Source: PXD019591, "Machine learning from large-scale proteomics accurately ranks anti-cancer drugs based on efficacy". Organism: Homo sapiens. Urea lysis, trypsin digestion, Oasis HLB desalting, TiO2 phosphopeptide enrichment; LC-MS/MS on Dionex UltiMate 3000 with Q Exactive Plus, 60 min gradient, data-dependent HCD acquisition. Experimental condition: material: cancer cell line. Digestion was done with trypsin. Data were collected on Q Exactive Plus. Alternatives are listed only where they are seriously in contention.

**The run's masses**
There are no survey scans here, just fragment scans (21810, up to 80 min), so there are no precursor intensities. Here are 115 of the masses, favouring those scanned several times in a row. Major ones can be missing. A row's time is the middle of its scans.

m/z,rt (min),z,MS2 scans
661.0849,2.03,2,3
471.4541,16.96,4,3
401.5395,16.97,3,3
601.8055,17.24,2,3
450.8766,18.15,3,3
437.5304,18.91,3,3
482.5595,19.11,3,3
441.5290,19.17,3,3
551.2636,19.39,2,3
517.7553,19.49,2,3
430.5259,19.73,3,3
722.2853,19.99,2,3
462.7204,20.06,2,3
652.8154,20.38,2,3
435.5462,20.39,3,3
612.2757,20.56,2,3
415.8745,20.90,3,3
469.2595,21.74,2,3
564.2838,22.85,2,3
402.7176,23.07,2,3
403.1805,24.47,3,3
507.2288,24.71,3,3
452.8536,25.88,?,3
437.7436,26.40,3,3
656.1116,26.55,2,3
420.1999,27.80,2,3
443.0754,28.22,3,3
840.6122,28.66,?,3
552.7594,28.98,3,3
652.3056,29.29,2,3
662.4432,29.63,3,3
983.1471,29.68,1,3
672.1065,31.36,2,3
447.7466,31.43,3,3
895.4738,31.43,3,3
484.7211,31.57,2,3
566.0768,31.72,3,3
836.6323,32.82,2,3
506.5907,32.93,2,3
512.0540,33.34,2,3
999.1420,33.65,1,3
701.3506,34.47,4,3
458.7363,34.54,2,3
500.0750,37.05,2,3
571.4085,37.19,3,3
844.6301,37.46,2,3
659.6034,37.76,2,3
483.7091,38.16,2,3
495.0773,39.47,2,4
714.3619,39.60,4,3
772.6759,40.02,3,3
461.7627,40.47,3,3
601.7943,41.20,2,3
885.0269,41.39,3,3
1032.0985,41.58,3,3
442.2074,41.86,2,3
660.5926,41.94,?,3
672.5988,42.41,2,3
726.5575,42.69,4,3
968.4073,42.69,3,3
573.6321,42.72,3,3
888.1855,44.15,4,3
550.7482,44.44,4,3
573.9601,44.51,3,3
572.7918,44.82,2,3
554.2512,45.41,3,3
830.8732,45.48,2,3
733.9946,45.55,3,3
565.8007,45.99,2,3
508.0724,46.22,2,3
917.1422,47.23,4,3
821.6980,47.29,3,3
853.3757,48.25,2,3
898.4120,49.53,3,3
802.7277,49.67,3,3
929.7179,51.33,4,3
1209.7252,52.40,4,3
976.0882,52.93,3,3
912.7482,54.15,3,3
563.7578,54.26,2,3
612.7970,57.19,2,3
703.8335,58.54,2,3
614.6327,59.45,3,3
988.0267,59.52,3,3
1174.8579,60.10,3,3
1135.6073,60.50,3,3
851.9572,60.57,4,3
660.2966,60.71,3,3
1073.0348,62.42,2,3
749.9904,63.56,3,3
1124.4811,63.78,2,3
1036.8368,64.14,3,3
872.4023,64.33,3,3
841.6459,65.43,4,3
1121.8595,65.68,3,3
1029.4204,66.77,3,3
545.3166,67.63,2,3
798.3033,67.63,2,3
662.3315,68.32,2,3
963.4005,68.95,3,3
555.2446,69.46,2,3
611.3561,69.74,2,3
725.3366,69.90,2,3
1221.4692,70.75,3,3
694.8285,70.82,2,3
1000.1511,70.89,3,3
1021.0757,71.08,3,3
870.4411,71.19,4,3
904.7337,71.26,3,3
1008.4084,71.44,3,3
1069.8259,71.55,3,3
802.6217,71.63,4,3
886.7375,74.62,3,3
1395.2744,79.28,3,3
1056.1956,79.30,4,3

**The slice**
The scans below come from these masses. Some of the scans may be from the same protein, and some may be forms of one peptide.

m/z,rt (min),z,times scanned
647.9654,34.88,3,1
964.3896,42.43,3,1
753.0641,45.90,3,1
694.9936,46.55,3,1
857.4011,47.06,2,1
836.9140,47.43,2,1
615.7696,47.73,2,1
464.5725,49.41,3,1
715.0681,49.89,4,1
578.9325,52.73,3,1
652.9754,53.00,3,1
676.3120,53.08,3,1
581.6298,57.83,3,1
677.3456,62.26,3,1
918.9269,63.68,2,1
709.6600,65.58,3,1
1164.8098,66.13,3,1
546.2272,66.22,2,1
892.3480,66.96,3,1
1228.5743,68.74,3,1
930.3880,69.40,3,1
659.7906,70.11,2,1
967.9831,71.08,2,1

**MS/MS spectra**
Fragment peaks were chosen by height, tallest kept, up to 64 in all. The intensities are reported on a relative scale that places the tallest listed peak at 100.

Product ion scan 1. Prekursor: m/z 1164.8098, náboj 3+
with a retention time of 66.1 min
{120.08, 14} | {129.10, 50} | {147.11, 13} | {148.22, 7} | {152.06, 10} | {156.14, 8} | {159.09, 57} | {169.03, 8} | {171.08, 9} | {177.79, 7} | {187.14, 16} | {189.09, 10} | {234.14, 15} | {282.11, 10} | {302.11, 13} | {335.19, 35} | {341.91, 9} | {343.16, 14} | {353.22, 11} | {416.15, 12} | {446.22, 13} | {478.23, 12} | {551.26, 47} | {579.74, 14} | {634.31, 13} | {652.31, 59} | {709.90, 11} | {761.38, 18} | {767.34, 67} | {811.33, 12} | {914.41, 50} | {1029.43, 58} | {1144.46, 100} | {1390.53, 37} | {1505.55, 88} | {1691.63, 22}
Assignment: KLEFSSS[+79.9663]PDSLSTINDWDDMDDFDTSETSK
Posterior probability: 55%
Competing matches: KLEFS[+79.9663]SSPDSLSTINDWDDMDDFDTSETSK (prob. 15%); KLEFSS[+79.9663]SPDSLSTINDWDDMDDFDTSETSK (prob. 10%); KLEFSSSPDS[+79.9663]LSTINDWDDMDDFDTSETSK (prob. 5%)
The doubt is over which residue is modified.
Source protein: RecQ-like DNA helicase BLM (BLM, P54132)
Assigned peaks, taking the likeliest candidate:
y1 +K 147.11
y2 +S 234.14
y3 +T 335.19
y5 +SE 551.26
y6 +T 652.31
y7 +D 767.34
y8 +F 914.41
y9 +D 1029.43
y10 +D 1144.46
y12 +DM 1390.53
y13 +D 1505.55
y14 +W 1691.63
b10++ 579.74
y1-H2O 129.10
y4-H2O 446.22
y6-H2O 634.31
b3-H2O 353.22
b7-H3PO4 761.38
internal ST-H2O 171.08
internal ST 189.09
internal DW 302.11
internal IND 343.16
internal NDW 416.15
Imm-F 120.08
Imm-W 159.09

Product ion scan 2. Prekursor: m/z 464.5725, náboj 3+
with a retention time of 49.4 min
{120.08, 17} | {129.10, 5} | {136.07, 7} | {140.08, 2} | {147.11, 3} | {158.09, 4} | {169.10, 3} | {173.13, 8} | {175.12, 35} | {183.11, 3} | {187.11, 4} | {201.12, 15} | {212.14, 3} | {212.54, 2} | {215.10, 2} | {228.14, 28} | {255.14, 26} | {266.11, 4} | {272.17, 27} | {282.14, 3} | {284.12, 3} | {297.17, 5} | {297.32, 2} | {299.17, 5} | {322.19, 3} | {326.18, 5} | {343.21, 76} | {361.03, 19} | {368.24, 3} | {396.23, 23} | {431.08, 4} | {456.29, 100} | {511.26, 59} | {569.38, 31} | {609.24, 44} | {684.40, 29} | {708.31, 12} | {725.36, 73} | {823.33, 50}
Assignment: RAS[+79.9663]VDVDLLAPR
Posterior probability: 99%
Source protein: Phospholipid phosphatase-related protein type 3 (PLPPR3, Q6T4P5)
Assigned peaks:
y1 +R 175.12
y2 +P 272.17
y3 +A 343.21
y4 +L 456.29
y5 +L 569.38
y6 +D 684.40
b5 609.24
b6 +V 708.31
b7 +D 823.33
y1-NH3 158.09
y2-NH3 255.14
y3-NH3 326.18
b3-H3PO4 297.17
b4-H3PO4 396.23
b5-H3PO4 511.26
b7-H3PO4 725.36
internal AP 169.10
internal VD-CO 187.11
internal VD 215.10

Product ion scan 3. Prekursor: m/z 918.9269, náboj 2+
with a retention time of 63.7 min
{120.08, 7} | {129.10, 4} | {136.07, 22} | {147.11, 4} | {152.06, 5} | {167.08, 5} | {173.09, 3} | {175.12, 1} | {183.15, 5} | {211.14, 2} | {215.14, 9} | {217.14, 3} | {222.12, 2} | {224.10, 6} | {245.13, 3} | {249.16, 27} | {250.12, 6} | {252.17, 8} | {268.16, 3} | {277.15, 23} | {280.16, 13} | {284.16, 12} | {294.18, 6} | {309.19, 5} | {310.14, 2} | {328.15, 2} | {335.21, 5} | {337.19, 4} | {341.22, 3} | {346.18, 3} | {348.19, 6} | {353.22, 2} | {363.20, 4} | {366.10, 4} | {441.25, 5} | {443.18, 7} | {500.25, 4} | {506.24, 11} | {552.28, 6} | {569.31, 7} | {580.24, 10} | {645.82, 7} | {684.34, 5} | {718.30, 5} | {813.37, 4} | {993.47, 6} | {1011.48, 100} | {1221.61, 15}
Assignment: YLATS[+79.9663]PIPTEDQFFK
Posterior probability: 95%
Source protein: Phosphatidate phosphatase LPIN2 (LPIN2, Q92539)
Assigned peaks:
y1 +K 147.11
y2 +F 294.18
y3 +F 441.25
y4 +Q 569.31
y5 +D 684.34
y6 +E 813.37
y8 +PT 1011.48
y8++ 506.24
y10 +PI 1221.61
b2 +YL 277.15
b3 +A 348.19
y1-H2O 129.10
y4-NH3 552.28
y8-H2O 993.47
y11-H3PO4++ 645.82
a2 249.16
internal AT 173.09
internal PI-CO 183.15
internal PI 211.14
internal PTE-H2O 310.14
internal PTE 328.15
internal TS[+79.9663]P 366.10
internal PTED 443.18
internal PTEDQF 718.30
Imm-F 120.08
Imm-Y 136.07

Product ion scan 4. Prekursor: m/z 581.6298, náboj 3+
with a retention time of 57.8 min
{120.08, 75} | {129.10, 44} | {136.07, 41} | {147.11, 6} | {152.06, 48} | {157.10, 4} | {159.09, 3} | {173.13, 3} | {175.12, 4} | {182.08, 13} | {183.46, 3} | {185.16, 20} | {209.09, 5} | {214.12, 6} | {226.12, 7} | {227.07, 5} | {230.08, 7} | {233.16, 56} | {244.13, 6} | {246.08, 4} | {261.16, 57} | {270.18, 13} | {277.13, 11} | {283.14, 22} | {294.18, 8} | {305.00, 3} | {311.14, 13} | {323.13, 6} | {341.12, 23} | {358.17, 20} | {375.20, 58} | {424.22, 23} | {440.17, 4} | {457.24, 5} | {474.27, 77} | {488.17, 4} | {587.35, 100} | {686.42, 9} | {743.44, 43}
Assignment: FLYFEDNAGVIVNNK
Posterior probability: 99%
Source protein: Large ribosomal subunit protein uL14 (RPL23, P62829)
Assigned peaks:
y1 +K 147.11
y3 +NN 375.20
y4 +V 474.27
y5 +I 587.35
y5++ 294.18
y6 +V 686.42
y7 +G 743.44
b2 +FL 261.16
b3 +Y 424.22
y1-H2O 129.10
y2-NH3 244.13
y3-NH3 358.17
y4-NH3 457.24
a2 233.16
internal GV 157.10
internal VN 214.12
internal DN 230.08
internal GVI 270.18
internal YF-CO 283.14
internal YF 311.14
Imm-F 120.08
Imm-Y 136.07

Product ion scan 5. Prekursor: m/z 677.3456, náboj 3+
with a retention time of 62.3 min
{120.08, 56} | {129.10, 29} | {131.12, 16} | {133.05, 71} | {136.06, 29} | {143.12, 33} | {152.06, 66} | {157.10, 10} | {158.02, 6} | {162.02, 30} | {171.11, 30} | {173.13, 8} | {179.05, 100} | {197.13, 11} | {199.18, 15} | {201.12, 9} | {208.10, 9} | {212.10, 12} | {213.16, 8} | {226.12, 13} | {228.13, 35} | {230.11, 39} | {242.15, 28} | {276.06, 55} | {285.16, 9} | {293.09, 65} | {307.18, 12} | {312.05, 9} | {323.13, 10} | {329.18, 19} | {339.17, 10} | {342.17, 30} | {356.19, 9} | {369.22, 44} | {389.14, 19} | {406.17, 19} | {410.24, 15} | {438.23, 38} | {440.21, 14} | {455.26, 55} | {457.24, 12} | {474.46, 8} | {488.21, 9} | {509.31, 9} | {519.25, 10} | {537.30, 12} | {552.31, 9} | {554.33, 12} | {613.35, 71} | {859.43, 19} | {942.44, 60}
Assignment: AVGNIVTGDDIQTQVILNC[+57.0215]
Posterior probability: 99%
Source protein: Importin subunit alpha-7 (KPNA6, O60684) (or a close relative)
Assigned peaks:
y1 +C[+57.0215] 179.05
y2 +N 293.09
y3 +L 406.17
y4 +I 519.25
b2 +AV 171.11
b3 +G 228.13
b4 +N 342.17
b5 +I 455.26
b6 +V 554.33
b10 942.44
y2-NH3 276.06
y3-NH3 389.14
b5-NH3 438.23
b6-NH3 537.30
a2 143.12
internal VG-CO 129.10
internal VG 157.10
internal QT-H2O 212.10
internal IV 213.16
internal QT 230.11
internal IQ 242.15
internal GNI 285.16
internal TQV 329.18
internal QTQV 457.24

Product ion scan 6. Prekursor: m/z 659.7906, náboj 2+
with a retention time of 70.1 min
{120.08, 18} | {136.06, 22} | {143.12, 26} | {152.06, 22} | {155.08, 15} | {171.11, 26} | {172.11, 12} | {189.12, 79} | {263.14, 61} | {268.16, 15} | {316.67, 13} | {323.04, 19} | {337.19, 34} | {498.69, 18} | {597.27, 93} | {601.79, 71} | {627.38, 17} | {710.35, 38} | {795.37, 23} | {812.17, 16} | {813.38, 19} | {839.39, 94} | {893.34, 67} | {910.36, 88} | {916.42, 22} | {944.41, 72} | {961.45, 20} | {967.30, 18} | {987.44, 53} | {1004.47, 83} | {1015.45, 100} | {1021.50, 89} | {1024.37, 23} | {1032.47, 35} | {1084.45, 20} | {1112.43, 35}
Assignment: MEAAVQLS[+79.9663]FDK
Posterior probability: 30%
Source protein: Gem-associated protein 8 (GEMIN8, Q9NWZ8), if the peptide is right
Assigned peaks:
y7 916.42
y8 +A 987.44
b8 910.36
b8-NH3 893.34
Imm-F 120.08

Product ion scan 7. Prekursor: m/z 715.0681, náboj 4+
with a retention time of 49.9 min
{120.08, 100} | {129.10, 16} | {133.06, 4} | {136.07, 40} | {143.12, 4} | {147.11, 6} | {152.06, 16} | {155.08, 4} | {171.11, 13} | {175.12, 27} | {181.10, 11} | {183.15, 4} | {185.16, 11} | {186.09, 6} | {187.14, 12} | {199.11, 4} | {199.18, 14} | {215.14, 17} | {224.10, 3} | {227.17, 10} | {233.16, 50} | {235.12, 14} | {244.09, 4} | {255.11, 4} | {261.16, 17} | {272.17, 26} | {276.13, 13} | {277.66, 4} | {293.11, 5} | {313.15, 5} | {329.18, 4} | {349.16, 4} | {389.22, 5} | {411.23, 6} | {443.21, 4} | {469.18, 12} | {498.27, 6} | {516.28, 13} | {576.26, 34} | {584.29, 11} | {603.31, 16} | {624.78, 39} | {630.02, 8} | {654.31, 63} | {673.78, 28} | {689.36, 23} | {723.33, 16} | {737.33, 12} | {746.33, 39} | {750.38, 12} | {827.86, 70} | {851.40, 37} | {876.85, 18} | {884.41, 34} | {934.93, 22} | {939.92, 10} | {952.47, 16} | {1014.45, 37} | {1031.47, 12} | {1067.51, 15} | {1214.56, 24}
Assignment: IFQGSFGGPTLYENPHYQS[+79.9663]PNMHR
Posterior probability: 99%
Source protein: Ribosome biogenesis protein BRX1 homolog (BRIX1, Q8TDN6)
Assigned peaks:
y1 +R 175.12
y3 +MH 443.21
y5 +PN 654.31
y10++ 673.78
y13++ +YEN 876.85
b2 +IF 261.16
b3 +Q 389.22
y6-H3PO4 723.33
y7-H3PO4 851.40
y8-H3PO4 1014.45
y9-H3PO4++ 576.26
y10-H3PO4++ 624.78
y12-H3PO4++ 746.33
y13-H3PO4++ 827.86
y14-H3PO4++ 884.41
y15-H3PO4++ 934.93
a2 233.16
internal GP 155.08
internal PT-CO 171.11
internal PT-H2O 181.10
internal QG 186.09
internal TL-CO 187.14
internal PT 199.11
internal TL 215.14
internal PH 235.12
internal EN 244.09
internal FQ 276.13
internal YE 293.11
internal GGPT 313.15
Imm-F 120.08

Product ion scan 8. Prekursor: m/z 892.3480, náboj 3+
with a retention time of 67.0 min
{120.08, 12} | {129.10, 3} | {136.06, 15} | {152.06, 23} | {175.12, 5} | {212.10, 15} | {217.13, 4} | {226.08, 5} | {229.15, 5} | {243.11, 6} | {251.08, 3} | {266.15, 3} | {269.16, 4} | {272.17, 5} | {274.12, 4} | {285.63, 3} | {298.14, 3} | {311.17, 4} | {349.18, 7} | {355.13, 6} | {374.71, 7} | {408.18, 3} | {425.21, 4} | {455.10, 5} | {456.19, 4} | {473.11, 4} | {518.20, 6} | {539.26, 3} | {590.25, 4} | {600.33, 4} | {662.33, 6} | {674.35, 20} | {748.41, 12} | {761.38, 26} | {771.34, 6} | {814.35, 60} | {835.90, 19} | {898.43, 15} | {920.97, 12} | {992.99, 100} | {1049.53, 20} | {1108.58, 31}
Assignment: [-17.0265]-QRPSY[+79.9663]DIFEDSDDS[+79.9663]EPGGPPAPR
Posterior probability: 15%
Competing matches: [-17.0265]-QRPSY[+79.9663]DIFEDS[+79.9663]DDSEPGGPPAPR (prob. 15%); [-17.0265]-QRPSYDIFEDS[+79.9663]DDS[+79.9663]EPGGPPAPR (prob. 10%); [-17.0265]-QRPS[+79.9663]YDIFEDSDDS[+79.9663]EPGGPPAPR (prob. 5%)
The doubt is over which residue is modified.
Source protein: Histone-lysine N-methyltransferase 2B (KMT2B, Q9UMN6), if the peptide is right
Assigned peaks, taking the likeliest candidate:
y1 +R 175.12
y2 +P 272.17
y5++ +PPA 269.16
y8 +PGG 748.41
y8++ 374.71
Imm-F 120.08

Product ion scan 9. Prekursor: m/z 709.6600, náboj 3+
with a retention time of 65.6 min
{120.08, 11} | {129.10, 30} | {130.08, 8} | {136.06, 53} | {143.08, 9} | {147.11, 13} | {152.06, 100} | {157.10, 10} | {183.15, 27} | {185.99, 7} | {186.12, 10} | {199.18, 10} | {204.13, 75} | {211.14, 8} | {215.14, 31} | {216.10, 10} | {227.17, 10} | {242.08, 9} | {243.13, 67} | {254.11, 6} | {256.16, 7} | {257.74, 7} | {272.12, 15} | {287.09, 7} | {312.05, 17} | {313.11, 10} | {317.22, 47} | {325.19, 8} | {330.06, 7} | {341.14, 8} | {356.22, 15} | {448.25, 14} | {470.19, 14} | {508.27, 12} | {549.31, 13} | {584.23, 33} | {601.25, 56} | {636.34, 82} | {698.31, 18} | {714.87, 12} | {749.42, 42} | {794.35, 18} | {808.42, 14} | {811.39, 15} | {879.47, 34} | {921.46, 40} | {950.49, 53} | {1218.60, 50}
Assignment: VGDSQNPLLS[+79.9663]DGDLSTMIGK
Posterior probability: 99%
Source protein: Transcription initiation factor IIB (GTF2B, Q00403)
Assigned peaks:
y1 +K 147.11
y2 +G 204.13
y3 +I 317.22
y4 +M 448.25
y5 +T 549.31
y6 +S 636.34
y7 +L 749.42
y9 +GD 921.46
b2 +VG 157.10
b3 +D 272.12
b6 +SQN 601.25
b7 +P 698.31
b8 +L 811.39
y1-NH3 130.08
y2-H2O 186.12
y12-H3PO4 1218.60
y14-H3PO4++ 714.87
b3-H2O 254.11
b4-H2O 341.14
b5-NH3 470.19
b6-NH3 584.23
b8-NH3 794.35
a2 129.10
internal PL-CO 183.15
internal LL-CO 199.18
internal PL 211.14
internal SQ 216.10
internal LL 227.17
internal NPL 325.19

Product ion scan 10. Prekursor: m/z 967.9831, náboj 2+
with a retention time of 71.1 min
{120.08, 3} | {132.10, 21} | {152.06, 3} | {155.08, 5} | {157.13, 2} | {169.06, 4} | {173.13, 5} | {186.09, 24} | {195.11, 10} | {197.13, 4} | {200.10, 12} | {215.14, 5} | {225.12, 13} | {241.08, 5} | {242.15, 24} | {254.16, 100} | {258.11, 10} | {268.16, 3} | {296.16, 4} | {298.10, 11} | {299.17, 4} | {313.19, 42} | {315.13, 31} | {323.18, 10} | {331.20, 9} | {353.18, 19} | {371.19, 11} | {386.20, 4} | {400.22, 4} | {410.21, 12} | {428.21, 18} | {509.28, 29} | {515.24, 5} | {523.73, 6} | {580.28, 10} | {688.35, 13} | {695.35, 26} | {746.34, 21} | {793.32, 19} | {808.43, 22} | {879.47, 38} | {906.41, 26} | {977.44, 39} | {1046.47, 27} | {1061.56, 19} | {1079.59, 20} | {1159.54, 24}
Assignment: RPS[+79.9663]SVGELASLGQELQAI
Posterior probability: 70%
Competing matches: RPSS[+79.9663]VGELASLGQELQAI (prob. 25%)
The doubt is over which residue is modified.
Source protein: WD repeat-containing protein 62 (WDR62, O43379)
Assigned peaks, taking the likeliest candidate:
y1 +I 132.10
y3 +QA 331.20
b2 +RP 254.16
b7 793.32
b8 +L 906.41
b9 +A 977.44
b14++ 746.34
y3-H2O 313.19
b3-H3PO4 323.18
b4-H3PO4 410.21
b5-H3PO4 509.28
b7-H3PO4 695.35
b8-H3PO4 808.43
b9-H3PO4 879.47
b10-H2O 1046.47
b10-H2O++ 523.73
b11-H3PO4 1079.59
b11-H2O 1159.54
b11-H2O++ 580.28
internal GQ 186.09
internal QA 200.10
internal LQ 242.15
internal QE 258.11
internal LGQ 299.17
internal GQE 315.13
internal QEL-H2O 353.18
internal QEL 371.19
internal SLGQ 386.20
internal LGQE 428.21

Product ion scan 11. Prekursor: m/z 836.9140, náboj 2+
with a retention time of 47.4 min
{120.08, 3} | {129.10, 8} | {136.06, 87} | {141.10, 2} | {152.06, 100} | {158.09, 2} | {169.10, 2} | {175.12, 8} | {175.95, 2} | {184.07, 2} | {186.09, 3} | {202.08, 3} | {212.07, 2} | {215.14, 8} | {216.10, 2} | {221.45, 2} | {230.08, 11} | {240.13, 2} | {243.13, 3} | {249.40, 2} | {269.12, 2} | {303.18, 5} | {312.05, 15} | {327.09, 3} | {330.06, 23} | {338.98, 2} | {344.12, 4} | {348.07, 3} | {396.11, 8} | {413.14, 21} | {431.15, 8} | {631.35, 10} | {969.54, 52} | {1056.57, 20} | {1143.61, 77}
Assignment: DNNSVSSPLQSLQQR
Posterior probability: 99%
Source protein: Eukaryotic translation initiation factor 3 subunit E (EIF3E, P60228)
Assigned peaks:
y1 +R 175.12
y2 +Q 303.18
y5 +SLQ 631.35
y8 +PLQ 969.54
y9 +S 1056.57
y10 +S 1143.61
b2 +DN 230.08
b3 +N 344.12
b4 +S 431.15
y1-NH3 158.09
b2-H2O 212.07
b3-NH3 327.09
b4-H2O 413.14
a2 202.08
internal QS 216.10

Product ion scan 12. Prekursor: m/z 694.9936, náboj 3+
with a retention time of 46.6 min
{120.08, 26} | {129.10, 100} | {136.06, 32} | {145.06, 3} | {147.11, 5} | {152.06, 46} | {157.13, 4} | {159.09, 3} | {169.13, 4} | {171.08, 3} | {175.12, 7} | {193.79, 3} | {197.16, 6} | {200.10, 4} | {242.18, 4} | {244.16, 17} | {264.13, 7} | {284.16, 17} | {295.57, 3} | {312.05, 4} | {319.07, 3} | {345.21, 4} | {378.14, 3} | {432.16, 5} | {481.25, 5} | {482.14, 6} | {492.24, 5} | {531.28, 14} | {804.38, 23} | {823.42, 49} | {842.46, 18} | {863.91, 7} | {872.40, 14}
Assignment: KIPVFHNGS[+79.9663]T[+79.9663]PTLGETPK
Posterior probability: 90%
Source protein: Sodium bicarbonate cotransporter 3 (SLC4A7, Q9Y6M7)
Assigned peaks:
y1 +K 147.11
y2 +P 244.16
y3 +T 345.21
y5 +GE 531.28
y8 +PTL 842.46
b2 +KI 242.18
y1-H2O 129.10
y16-H3PO4++ 872.40
Imm-F 120.08

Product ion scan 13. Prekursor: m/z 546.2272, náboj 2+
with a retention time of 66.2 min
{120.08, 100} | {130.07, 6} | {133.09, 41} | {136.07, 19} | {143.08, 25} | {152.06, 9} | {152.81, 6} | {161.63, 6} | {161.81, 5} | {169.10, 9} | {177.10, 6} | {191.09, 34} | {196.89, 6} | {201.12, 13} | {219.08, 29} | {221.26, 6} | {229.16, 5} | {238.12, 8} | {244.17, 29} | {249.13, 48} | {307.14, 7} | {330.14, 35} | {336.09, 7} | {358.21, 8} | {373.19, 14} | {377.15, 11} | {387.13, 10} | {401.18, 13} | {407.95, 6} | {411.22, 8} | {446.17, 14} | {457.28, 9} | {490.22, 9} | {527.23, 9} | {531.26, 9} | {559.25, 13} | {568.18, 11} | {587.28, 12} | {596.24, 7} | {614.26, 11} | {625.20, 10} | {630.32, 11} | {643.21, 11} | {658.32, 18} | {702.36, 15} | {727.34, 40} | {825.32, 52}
Assignment: APS[+79.9663]YSGLSMV
Posterior probability: 95%
Source protein: Spastin (SPAST, Q9UBP0)
Assigned peaks:
y2 +MV 249.13
b2 +AP 169.10
b3 +S[+79.9663] 336.09
b6 +YSG 643.21
b3-H3PO4 238.12
b4-H3PO4 401.18
b5-H2O 568.18
b6-H2O 625.20
b7-H3PO4 658.32
b8-H2O 825.32

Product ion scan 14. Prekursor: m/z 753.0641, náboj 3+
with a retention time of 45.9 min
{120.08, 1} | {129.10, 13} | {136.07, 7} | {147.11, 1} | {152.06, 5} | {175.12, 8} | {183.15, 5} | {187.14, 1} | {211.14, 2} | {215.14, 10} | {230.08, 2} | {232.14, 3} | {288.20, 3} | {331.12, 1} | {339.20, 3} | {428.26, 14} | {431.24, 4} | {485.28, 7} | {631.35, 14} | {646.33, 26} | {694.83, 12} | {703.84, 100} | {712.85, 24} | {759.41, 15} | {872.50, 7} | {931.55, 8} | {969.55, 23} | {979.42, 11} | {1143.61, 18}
Compared with scan 11, this peptide measures about 584.36 Da heavier. The peaks in common include that scan's y1, y5, y8 and y10.
Assignment: LKETIDNNSVSSPLQSLQQR
Posterior probability: 90%
Source protein: Eukaryotic translation initiation factor 3 subunit E (EIF3E, P60228)
Assigned peaks:
y1 +R 175.12
y3 +QQ 431.24
y5 +SL 631.35
y6 +Q 759.41
y7 +L 872.50
y8 +P 969.55
y8++ 485.28
y10 +SS 1143.61
internal PLQ 339.20

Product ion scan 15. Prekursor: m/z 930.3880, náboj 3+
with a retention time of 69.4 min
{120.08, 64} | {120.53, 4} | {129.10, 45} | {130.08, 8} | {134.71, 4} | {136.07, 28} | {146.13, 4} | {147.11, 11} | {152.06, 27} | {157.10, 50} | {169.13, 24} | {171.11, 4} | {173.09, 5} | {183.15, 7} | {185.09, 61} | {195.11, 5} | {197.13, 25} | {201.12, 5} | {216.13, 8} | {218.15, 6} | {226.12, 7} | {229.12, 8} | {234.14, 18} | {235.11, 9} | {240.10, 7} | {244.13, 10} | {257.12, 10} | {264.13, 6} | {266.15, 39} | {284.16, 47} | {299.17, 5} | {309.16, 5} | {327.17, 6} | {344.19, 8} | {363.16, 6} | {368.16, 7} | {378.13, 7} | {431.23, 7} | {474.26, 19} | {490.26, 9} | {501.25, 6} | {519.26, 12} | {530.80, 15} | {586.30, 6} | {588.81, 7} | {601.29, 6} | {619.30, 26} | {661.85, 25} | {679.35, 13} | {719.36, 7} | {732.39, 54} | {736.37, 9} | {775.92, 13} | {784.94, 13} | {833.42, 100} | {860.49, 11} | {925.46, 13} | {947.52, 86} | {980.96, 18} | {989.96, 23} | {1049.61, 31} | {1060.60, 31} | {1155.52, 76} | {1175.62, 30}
Assignment: SPVFS[+79.9663]DEDS[+79.9663]DLDFDISKLEQQSK
Posterior probability: 98%
Source protein: U3 small nucleolar ribonucleoprotein protein MPP10 (MPHOSPH10, O00566)
Assigned peaks:
y1 +K 147.11
y2 +S 234.14
y4 +QQ 490.26
y5 +E 619.30
y6 +L 732.39
y7 +K 860.49
y8 +S 947.52
y8++ 474.26
y9 +I 1060.60
y9++ 530.80
y10 +D 1175.62
y11++ +F 661.85
y12++ +D 719.36
y14++ +DL 833.42
b2 +SP 185.09
b3 +V 284.16
b4 +F 431.23
y1-H2O 129.10
y1-NH3 130.08
y2-H2O 216.13
y3-H2O 344.19
y3-NH3++ 173.09
y5-H2O 601.29
y16-H3PO4++ 925.46
y17-H3PO4++ 989.96
b3-H2O 266.15
a2 157.10
internal PV-CO 169.13
internal PV 197.13
internal IS 201.12
internal DL 229.12
internal QQ 257.12
internal DFD 378.13
Imm-F 120.08

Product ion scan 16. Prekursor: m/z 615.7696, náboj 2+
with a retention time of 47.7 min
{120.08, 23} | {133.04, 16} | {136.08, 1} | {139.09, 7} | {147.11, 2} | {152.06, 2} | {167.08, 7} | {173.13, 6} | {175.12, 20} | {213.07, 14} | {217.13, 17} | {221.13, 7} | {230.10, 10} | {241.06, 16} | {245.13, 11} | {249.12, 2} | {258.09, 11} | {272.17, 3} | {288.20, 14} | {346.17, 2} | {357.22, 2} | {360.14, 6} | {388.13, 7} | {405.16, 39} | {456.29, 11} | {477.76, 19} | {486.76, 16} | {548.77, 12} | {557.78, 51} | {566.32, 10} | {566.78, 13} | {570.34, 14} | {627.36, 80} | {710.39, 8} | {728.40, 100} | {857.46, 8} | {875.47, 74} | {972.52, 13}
Assignment: C[+57.0215]PFTGNVS[+79.9663]IR
Posterior probability: 99%
Source protein: Small ribosomal subunit protein uS17 (RPS11, P62280)
Assigned peaks:
y1 +R 175.12
y2 +I 288.20
b2 +C[+57.0215]P 258.09
b3 +F 405.16
y3-H3PO4 357.22
y4-H3PO4 456.29
y5-H3PO4 570.34
y6-H3PO4 627.36
y7-H3PO4 728.40
y8-H3PO4 875.47
y9-H3PO4 972.52
y9-H3PO4++ 486.76
a1 133.04
a2 230.10
precursor-H3PO4++ 566.78
internal PF-CO 217.13
internal FT-CO 221.13
internal PF 245.13
internal FT 249.12
internal PFT 346.17
Imm-F 120.08

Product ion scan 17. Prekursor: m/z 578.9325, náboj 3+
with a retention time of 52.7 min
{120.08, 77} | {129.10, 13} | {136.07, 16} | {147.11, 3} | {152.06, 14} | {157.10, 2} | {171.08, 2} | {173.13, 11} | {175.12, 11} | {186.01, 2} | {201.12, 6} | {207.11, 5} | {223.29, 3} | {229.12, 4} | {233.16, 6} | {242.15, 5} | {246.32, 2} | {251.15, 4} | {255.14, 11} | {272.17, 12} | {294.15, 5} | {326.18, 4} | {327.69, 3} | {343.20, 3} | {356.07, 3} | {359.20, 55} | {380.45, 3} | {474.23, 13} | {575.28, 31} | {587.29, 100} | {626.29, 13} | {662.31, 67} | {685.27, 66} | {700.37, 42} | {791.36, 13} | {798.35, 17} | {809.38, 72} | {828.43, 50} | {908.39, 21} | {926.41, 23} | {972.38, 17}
Assignment: S[+79.9663]RVFDLQFSTDSPR
Posterior probability: 99%
Source protein: Condensin complex subunit 2 (NCAPH, Q15003)
Assigned peaks:
y1 +R 175.12
y2 +P 272.17
y3 +S 359.20
y4 +D 474.23
y5 +T 575.28
y6 +S 662.31
y7 +F 809.38
b5 685.27
b6 +L 798.35
b7 +Q 926.41
y2-NH3 255.14
y7-H2O 791.36
b5-H3PO4 587.29
b5-H3PO4++ 294.15
b6-H3PO4 700.37
b7-H3PO4 828.43
internal DL-CO 201.12
internal DL 229.12
internal LQ 242.15
Imm-F 120.08

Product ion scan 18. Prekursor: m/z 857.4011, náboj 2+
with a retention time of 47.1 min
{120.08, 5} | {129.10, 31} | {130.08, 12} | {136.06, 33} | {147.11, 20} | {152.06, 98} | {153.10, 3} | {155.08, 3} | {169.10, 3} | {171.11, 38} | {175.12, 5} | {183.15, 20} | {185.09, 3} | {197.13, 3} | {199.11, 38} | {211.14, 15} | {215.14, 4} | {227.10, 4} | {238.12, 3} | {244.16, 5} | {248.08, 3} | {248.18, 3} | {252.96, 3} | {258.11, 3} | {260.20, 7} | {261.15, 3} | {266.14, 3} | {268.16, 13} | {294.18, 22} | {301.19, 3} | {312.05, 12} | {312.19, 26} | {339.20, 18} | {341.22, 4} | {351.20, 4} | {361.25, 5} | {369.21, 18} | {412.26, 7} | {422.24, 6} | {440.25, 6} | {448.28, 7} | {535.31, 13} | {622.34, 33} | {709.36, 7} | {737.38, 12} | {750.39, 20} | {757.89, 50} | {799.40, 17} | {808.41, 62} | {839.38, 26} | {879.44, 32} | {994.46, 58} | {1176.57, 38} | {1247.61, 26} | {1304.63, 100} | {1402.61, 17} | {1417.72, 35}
Assignment: TPLGAS[+79.9663]LDEQSSSTLK
Posterior probability: 99%
Source protein: Protein ITPRID2 (ITPRID2, P28290)
Assigned peaks:
y1 +K 147.11
y2 +L 260.20
y3 +T 361.25
y4 +S 448.28
y5 +S 535.31
y6 +S 622.34
y7 +Q 750.39
y8 +E 879.44
y9 +D 994.46
y13 1402.61
b2 +TP 199.11
b3 +L 312.19
b4 +G 369.21
b5 +A 440.25
y1-H2O 129.10
y1-NH3 130.08
y11-H3PO4 1176.57
y12-H3PO4 1247.61
y13-H3PO4 1304.63
y14-H3PO4 1417.72
y14-H3PO4++ 709.36
y15-H3PO4++ 757.89
b3-H2O 294.18
b4-H2O 351.20
b5-H2O 422.24
b8-H3PO4 737.38
a2 171.11
a4 341.22
a5 412.26
precursor-H3PO4++ 808.41
internal PL-CO 183.15
internal TL-H2O 197.13
internal PL 211.14
internal TL 215.14
internal EQ 258.11
internal PLG 268.16
internal PLGA 339.20

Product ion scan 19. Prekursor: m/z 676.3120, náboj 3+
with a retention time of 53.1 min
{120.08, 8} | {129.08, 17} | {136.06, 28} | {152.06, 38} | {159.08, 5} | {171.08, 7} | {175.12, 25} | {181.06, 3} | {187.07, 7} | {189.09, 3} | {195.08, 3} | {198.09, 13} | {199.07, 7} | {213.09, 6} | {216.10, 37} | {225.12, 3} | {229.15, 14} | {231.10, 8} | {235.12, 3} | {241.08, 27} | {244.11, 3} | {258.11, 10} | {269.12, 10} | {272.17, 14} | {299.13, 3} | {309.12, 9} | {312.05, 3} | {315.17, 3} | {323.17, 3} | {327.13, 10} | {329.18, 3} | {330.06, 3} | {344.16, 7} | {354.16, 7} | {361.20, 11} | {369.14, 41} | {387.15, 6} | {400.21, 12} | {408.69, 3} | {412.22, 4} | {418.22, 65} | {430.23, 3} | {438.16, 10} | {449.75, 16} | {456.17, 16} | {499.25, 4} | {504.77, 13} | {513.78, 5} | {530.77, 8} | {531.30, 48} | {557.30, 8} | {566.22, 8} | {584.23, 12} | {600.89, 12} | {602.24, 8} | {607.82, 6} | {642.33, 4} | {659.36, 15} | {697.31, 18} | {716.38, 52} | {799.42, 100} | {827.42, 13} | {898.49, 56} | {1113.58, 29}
Assignment: EEQSQITSQVT[+79.9663]GQIGWR
Posterior probability: 99%
Source protein: AP-2 complex subunit mu (AP2M1, Q96CW1)
Assigned peaks:
y1 +R 175.12
y2 +W 361.20
y3 +G 418.22
y4 +I 531.30
y5 +Q 659.36
y6 +G 716.38
b3 +EEQ 387.15
b5 +SQ 602.24
y5-NH3 642.33
y7-H3PO4 799.42
y7-H3PO4++ 400.21
y8-H3PO4 898.49
y8-H3PO4++ 449.75
y9-H3PO4++ 513.78
y10-H3PO4 1113.58
y10-H3PO4++ 557.30
y11-H3PO4++ 607.82
b2-H2O 241.08
b3-H2O 369.14
b4-H2O 456.17
b5-H2O 584.23
b6-H2O 697.31
a2 231.10
internal TS-H2O 171.08
internal TS 189.09
internal QS-H2O 198.09
internal QS 216.10
internal GW 244.11
internal EQ 258.11
internal SQV 315.17
internal SQI 329.18
internal QSQ 344.16
internal SQIT 430.23

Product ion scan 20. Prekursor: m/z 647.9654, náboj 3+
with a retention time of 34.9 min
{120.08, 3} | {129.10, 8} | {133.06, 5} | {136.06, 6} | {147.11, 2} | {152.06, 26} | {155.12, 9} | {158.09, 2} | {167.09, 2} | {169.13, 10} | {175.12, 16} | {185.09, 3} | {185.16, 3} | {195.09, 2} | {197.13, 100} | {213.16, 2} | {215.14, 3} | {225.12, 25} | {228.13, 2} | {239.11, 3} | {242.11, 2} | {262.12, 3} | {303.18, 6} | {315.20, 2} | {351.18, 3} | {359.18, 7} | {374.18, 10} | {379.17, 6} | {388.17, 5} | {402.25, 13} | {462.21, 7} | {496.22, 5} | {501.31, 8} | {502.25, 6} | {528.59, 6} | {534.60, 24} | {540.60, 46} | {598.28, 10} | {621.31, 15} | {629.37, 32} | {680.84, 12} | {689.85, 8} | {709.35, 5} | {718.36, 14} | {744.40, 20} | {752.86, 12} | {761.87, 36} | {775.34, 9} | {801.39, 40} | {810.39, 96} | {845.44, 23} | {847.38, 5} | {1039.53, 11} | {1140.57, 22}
Assignment: [+42.0106]-S[+79.9663]LPSGHTTGHTDQVVQR
Posterior probability: 95%
Source protein: Nuclear RNA export factor 3 (NXF3, Q9H4D5)
Assigned peaks:
y1 +R 175.12
y2 +Q 303.18
y3 +V 402.25
y4 +V 501.31
y5 +Q 629.37
y6 +D 744.40
y7 +T 845.44
y9 +GH 1039.53
y10 +T 1140.57
y11++ +T 621.31
y12++ +H 689.85
y13++ +G 718.36
y14++ +S 761.87
y15++ +P 810.39
y15+++ 540.60
y1-NH3 158.09
y12-H2O++ 680.84
y13-H2O++ 709.35
y15-H2O++ 801.39
b2-H3PO4 225.12
internal GH-CO 167.09
internal PS 185.09
internal GH 195.09
internal QV 228.13
internal HT 239.11
internal PSG 242.11
internal PSGH 379.17

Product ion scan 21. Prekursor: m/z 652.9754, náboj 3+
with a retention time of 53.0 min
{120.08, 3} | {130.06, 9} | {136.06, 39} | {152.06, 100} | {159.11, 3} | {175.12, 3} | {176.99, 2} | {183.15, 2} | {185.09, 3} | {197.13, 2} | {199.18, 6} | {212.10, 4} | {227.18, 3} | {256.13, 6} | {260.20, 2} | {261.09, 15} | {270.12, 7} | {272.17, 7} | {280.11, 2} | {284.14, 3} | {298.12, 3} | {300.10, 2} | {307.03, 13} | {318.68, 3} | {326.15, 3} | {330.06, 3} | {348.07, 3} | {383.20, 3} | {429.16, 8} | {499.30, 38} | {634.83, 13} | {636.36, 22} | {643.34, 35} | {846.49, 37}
Assignment: [-17.0265]-QWMENPNNNPIHPNLR
Posterior probability: 90%
Source protein: Aminopeptidase N (ANPEP, P15144)
Assigned peaks:
y1 +R 175.12
y4 +PNL 499.30
y5 +H 636.36
y5++ 318.68
y7 +PI 846.49
y11++ 643.34
b2 +[-17.0265]-QW 298.12
b3 +M 429.16
y11-NH3++ 634.83
b2-H2O 280.11
a2 270.12
internal NP 212.10
internal ME 261.09
internal NPN 326.15

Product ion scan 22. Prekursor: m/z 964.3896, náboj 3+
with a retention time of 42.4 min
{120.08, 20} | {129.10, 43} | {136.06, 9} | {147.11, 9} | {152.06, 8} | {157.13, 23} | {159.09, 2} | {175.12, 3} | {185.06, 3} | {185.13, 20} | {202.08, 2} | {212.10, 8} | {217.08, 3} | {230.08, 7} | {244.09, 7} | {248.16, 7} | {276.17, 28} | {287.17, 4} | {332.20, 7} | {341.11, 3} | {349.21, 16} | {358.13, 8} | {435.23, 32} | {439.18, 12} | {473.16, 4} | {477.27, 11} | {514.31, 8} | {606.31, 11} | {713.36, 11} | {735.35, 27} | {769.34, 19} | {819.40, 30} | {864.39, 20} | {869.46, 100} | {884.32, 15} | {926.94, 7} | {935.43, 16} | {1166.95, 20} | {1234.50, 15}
Assignment: ALFKPPEDSQDDESDS[+79.9663]DAEEEQTTK
Posterior probability: 40%
Competing matches: ALFKPPEDSQDDES[+79.9663]DSDAEEEQTTK (prob. 30%); ALFKPPEDS[+79.9663]QDDESDSDAEEEQTTK (prob. 20%)
The doubt is over which residue is modified.
Source protein: THO complex subunit 5 (THOC5, Q13769)
Assigned peaks, taking the likeliest candidate:
y1 +K 147.11
y2 +T 248.16
y3 +T 349.21
y4 +Q 477.27
y5 +E 606.31
y6 +E 735.35
y7 +E 864.39
y8 +A 935.43
b2 +AL 185.13
b3 +F 332.20
y1-H2O 129.10
y11-H3PO4 1234.50
a2 157.13
internal PPED 439.18
Imm-F 120.08
Likely also present: NDQDTWDYTNPNLSGQGDPGSNPNKR, charge 3, m/z 964.09; its peaks: y1 175.12, b2 230.08, b3 358.13, b4 473.16, y4 514.31, y8 869.46

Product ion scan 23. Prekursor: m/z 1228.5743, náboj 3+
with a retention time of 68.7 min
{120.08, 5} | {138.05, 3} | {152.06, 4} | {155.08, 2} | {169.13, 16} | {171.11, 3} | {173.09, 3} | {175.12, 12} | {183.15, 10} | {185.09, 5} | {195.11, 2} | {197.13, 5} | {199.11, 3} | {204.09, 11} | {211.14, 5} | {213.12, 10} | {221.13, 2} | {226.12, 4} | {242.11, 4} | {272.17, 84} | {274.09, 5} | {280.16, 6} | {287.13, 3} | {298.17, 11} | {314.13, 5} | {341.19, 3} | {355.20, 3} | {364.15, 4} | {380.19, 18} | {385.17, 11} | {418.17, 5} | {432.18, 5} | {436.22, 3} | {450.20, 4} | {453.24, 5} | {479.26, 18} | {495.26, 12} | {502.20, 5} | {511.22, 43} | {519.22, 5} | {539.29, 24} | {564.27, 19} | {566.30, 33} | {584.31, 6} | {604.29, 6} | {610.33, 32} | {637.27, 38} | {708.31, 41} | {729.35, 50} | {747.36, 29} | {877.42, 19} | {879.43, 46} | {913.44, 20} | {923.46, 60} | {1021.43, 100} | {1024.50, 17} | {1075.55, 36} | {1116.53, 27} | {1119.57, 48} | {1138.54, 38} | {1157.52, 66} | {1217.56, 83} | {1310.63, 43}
Assignment: GGATPLSYPSPGPQPPGPSWTATFDPVPTDAPTS[+79.9663]PR
Posterior probability: 85%
Source protein: Serine/threonine-protein phosphatase 6 regulatory subunit 1 (PPP6R1, Q9UPN7)
Assigned peaks:
y1 +R 175.12
y2 +P 272.17
y5 +PTS[+79.9663] 637.27
y6 +A 708.31
y9 +PTD 1021.43
y9++ 511.22
y11 +PV 1217.56
b4 287.13
b7 +PLS 584.31
b8 +Y 747.36
b14 1310.63
y3-H3PO4 341.19
y5-H3PO4 539.29
y6-H3PO4 610.33
y9-H3PO4 923.46
y11-H3PO4 1119.57
b6-H2O 479.26
b7-H2O 566.30
b8-H2O 729.35
b10-H2O 913.44
internal PG 155.08
internal PV-CO 169.13
internal TP-CO 171.11
internal AT 173.09
internal PL-CO 183.15
internal PS 185.09
internal PP 195.11
internal PV 197.13
internal TP 199.11
internal PL 211.14
internal PQ 226.12
internal SPG 242.11
internal PLS-H2O 280.16
internal PLS 298.17
internal PTD 314.13
internal TFD 364.15
internal PGPQ 380.19
internal PTDA 385.17
internal PSPGPQ 564.27
Imm-F 120.08

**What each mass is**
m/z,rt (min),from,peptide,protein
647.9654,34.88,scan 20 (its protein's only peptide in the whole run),[+42.0106]-S[+79.9663]LPSGHTTGHTDQVVQR,NXF3 (rests on one peptide)
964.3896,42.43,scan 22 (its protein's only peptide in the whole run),ALFKPPEDSQDDESDS[+79.9663]DAEEEQTTK (site uncertain),THOC5 (rests on one peptide)
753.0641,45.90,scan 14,LKETIDNNSVSSPLQSLQQR,EIF3E
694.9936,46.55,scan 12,KIPVFHNGS[+79.9663]T[+79.9663]PTLGETPK,SLC4A7
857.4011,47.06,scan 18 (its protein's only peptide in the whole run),TPLGAS[+79.9663]LDEQSSSTLK,ITPRID2 (rests on one peptide)
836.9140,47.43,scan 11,DNNSVSSPLQSLQQR,EIF3E
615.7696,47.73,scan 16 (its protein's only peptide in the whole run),C[+57.0215]PFTGNVS[+79.9663]IR,RPS11 (rests on one peptide)
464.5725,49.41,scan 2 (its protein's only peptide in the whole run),RAS[+79.9663]VDVDLLAPR,PLPPR3 (rests on one peptide)
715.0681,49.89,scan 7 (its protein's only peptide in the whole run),IFQGSFGGPTLYENPHYQS[+79.9663]PNMHR,BRIX1 (rests on one peptide)
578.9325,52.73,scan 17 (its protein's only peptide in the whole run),S[+79.9663]RVFDLQFSTDSPR,NCAPH (rests on one peptide)
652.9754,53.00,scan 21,[-17.0265]-QWMENPNNNPIHPNLR,ANPEP
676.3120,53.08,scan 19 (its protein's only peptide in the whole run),EEQSQITSQVT[+79.9663]GQIGWR,AP2M1 (rests on one peptide)
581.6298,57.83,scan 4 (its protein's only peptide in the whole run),FLYFEDNAGVIVNNK,RPL23 (rests on one peptide)
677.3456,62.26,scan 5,AVGNIVTGDDIQTQVILNC[+57.0215],KPNA6 (or a close relative)
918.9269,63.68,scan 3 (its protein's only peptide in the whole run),YLATS[+79.9663]PIPTEDQFFK,LPIN2 (rests on one peptide)
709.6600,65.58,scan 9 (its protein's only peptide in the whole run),VGDSQNPLLS[+79.9663]DGDLSTMIGK,GTF2B (rests on one peptide)
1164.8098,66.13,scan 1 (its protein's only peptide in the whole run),KLEFSSS[+79.9663]PDSLSTINDWDDMDDFDTSETSK (site uncertain),BLM (rests on one peptide)
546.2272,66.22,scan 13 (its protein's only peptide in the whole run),APS[+79.9663]YSGLSMV,SPAST (rests on one peptide)
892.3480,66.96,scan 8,[-17.0265]-QRPSY[+79.9663]DIFEDSDDS[+79.9663]EPGGPPAPR (only a guess),"KMT2B, if the peptide is right"
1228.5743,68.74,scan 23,GGATPLSYPSPGPQPPGPSWTATFDPVPTDAPTS[+79.9663]PR,PPP6R1
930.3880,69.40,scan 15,SPVFS[+79.9663]DEDS[+79.9663]DLDFDISKLEQQSK,MPHOSPH10
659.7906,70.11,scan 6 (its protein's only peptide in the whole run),MEAAVQLS[+79.9663]FDK (only a guess),"GEMIN8, if the peptide is right (rests on one peptide)"
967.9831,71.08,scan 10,RPS[+79.9663]SVGELASLGQELQAI (site uncertain),WDR62

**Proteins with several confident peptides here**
- Scans 11 and 14: 2 peptides of Eukaryotic translation initiation factor 3 subunit E (EIF3E, P60228). These scans cover residues 192-211 of its 445 residues.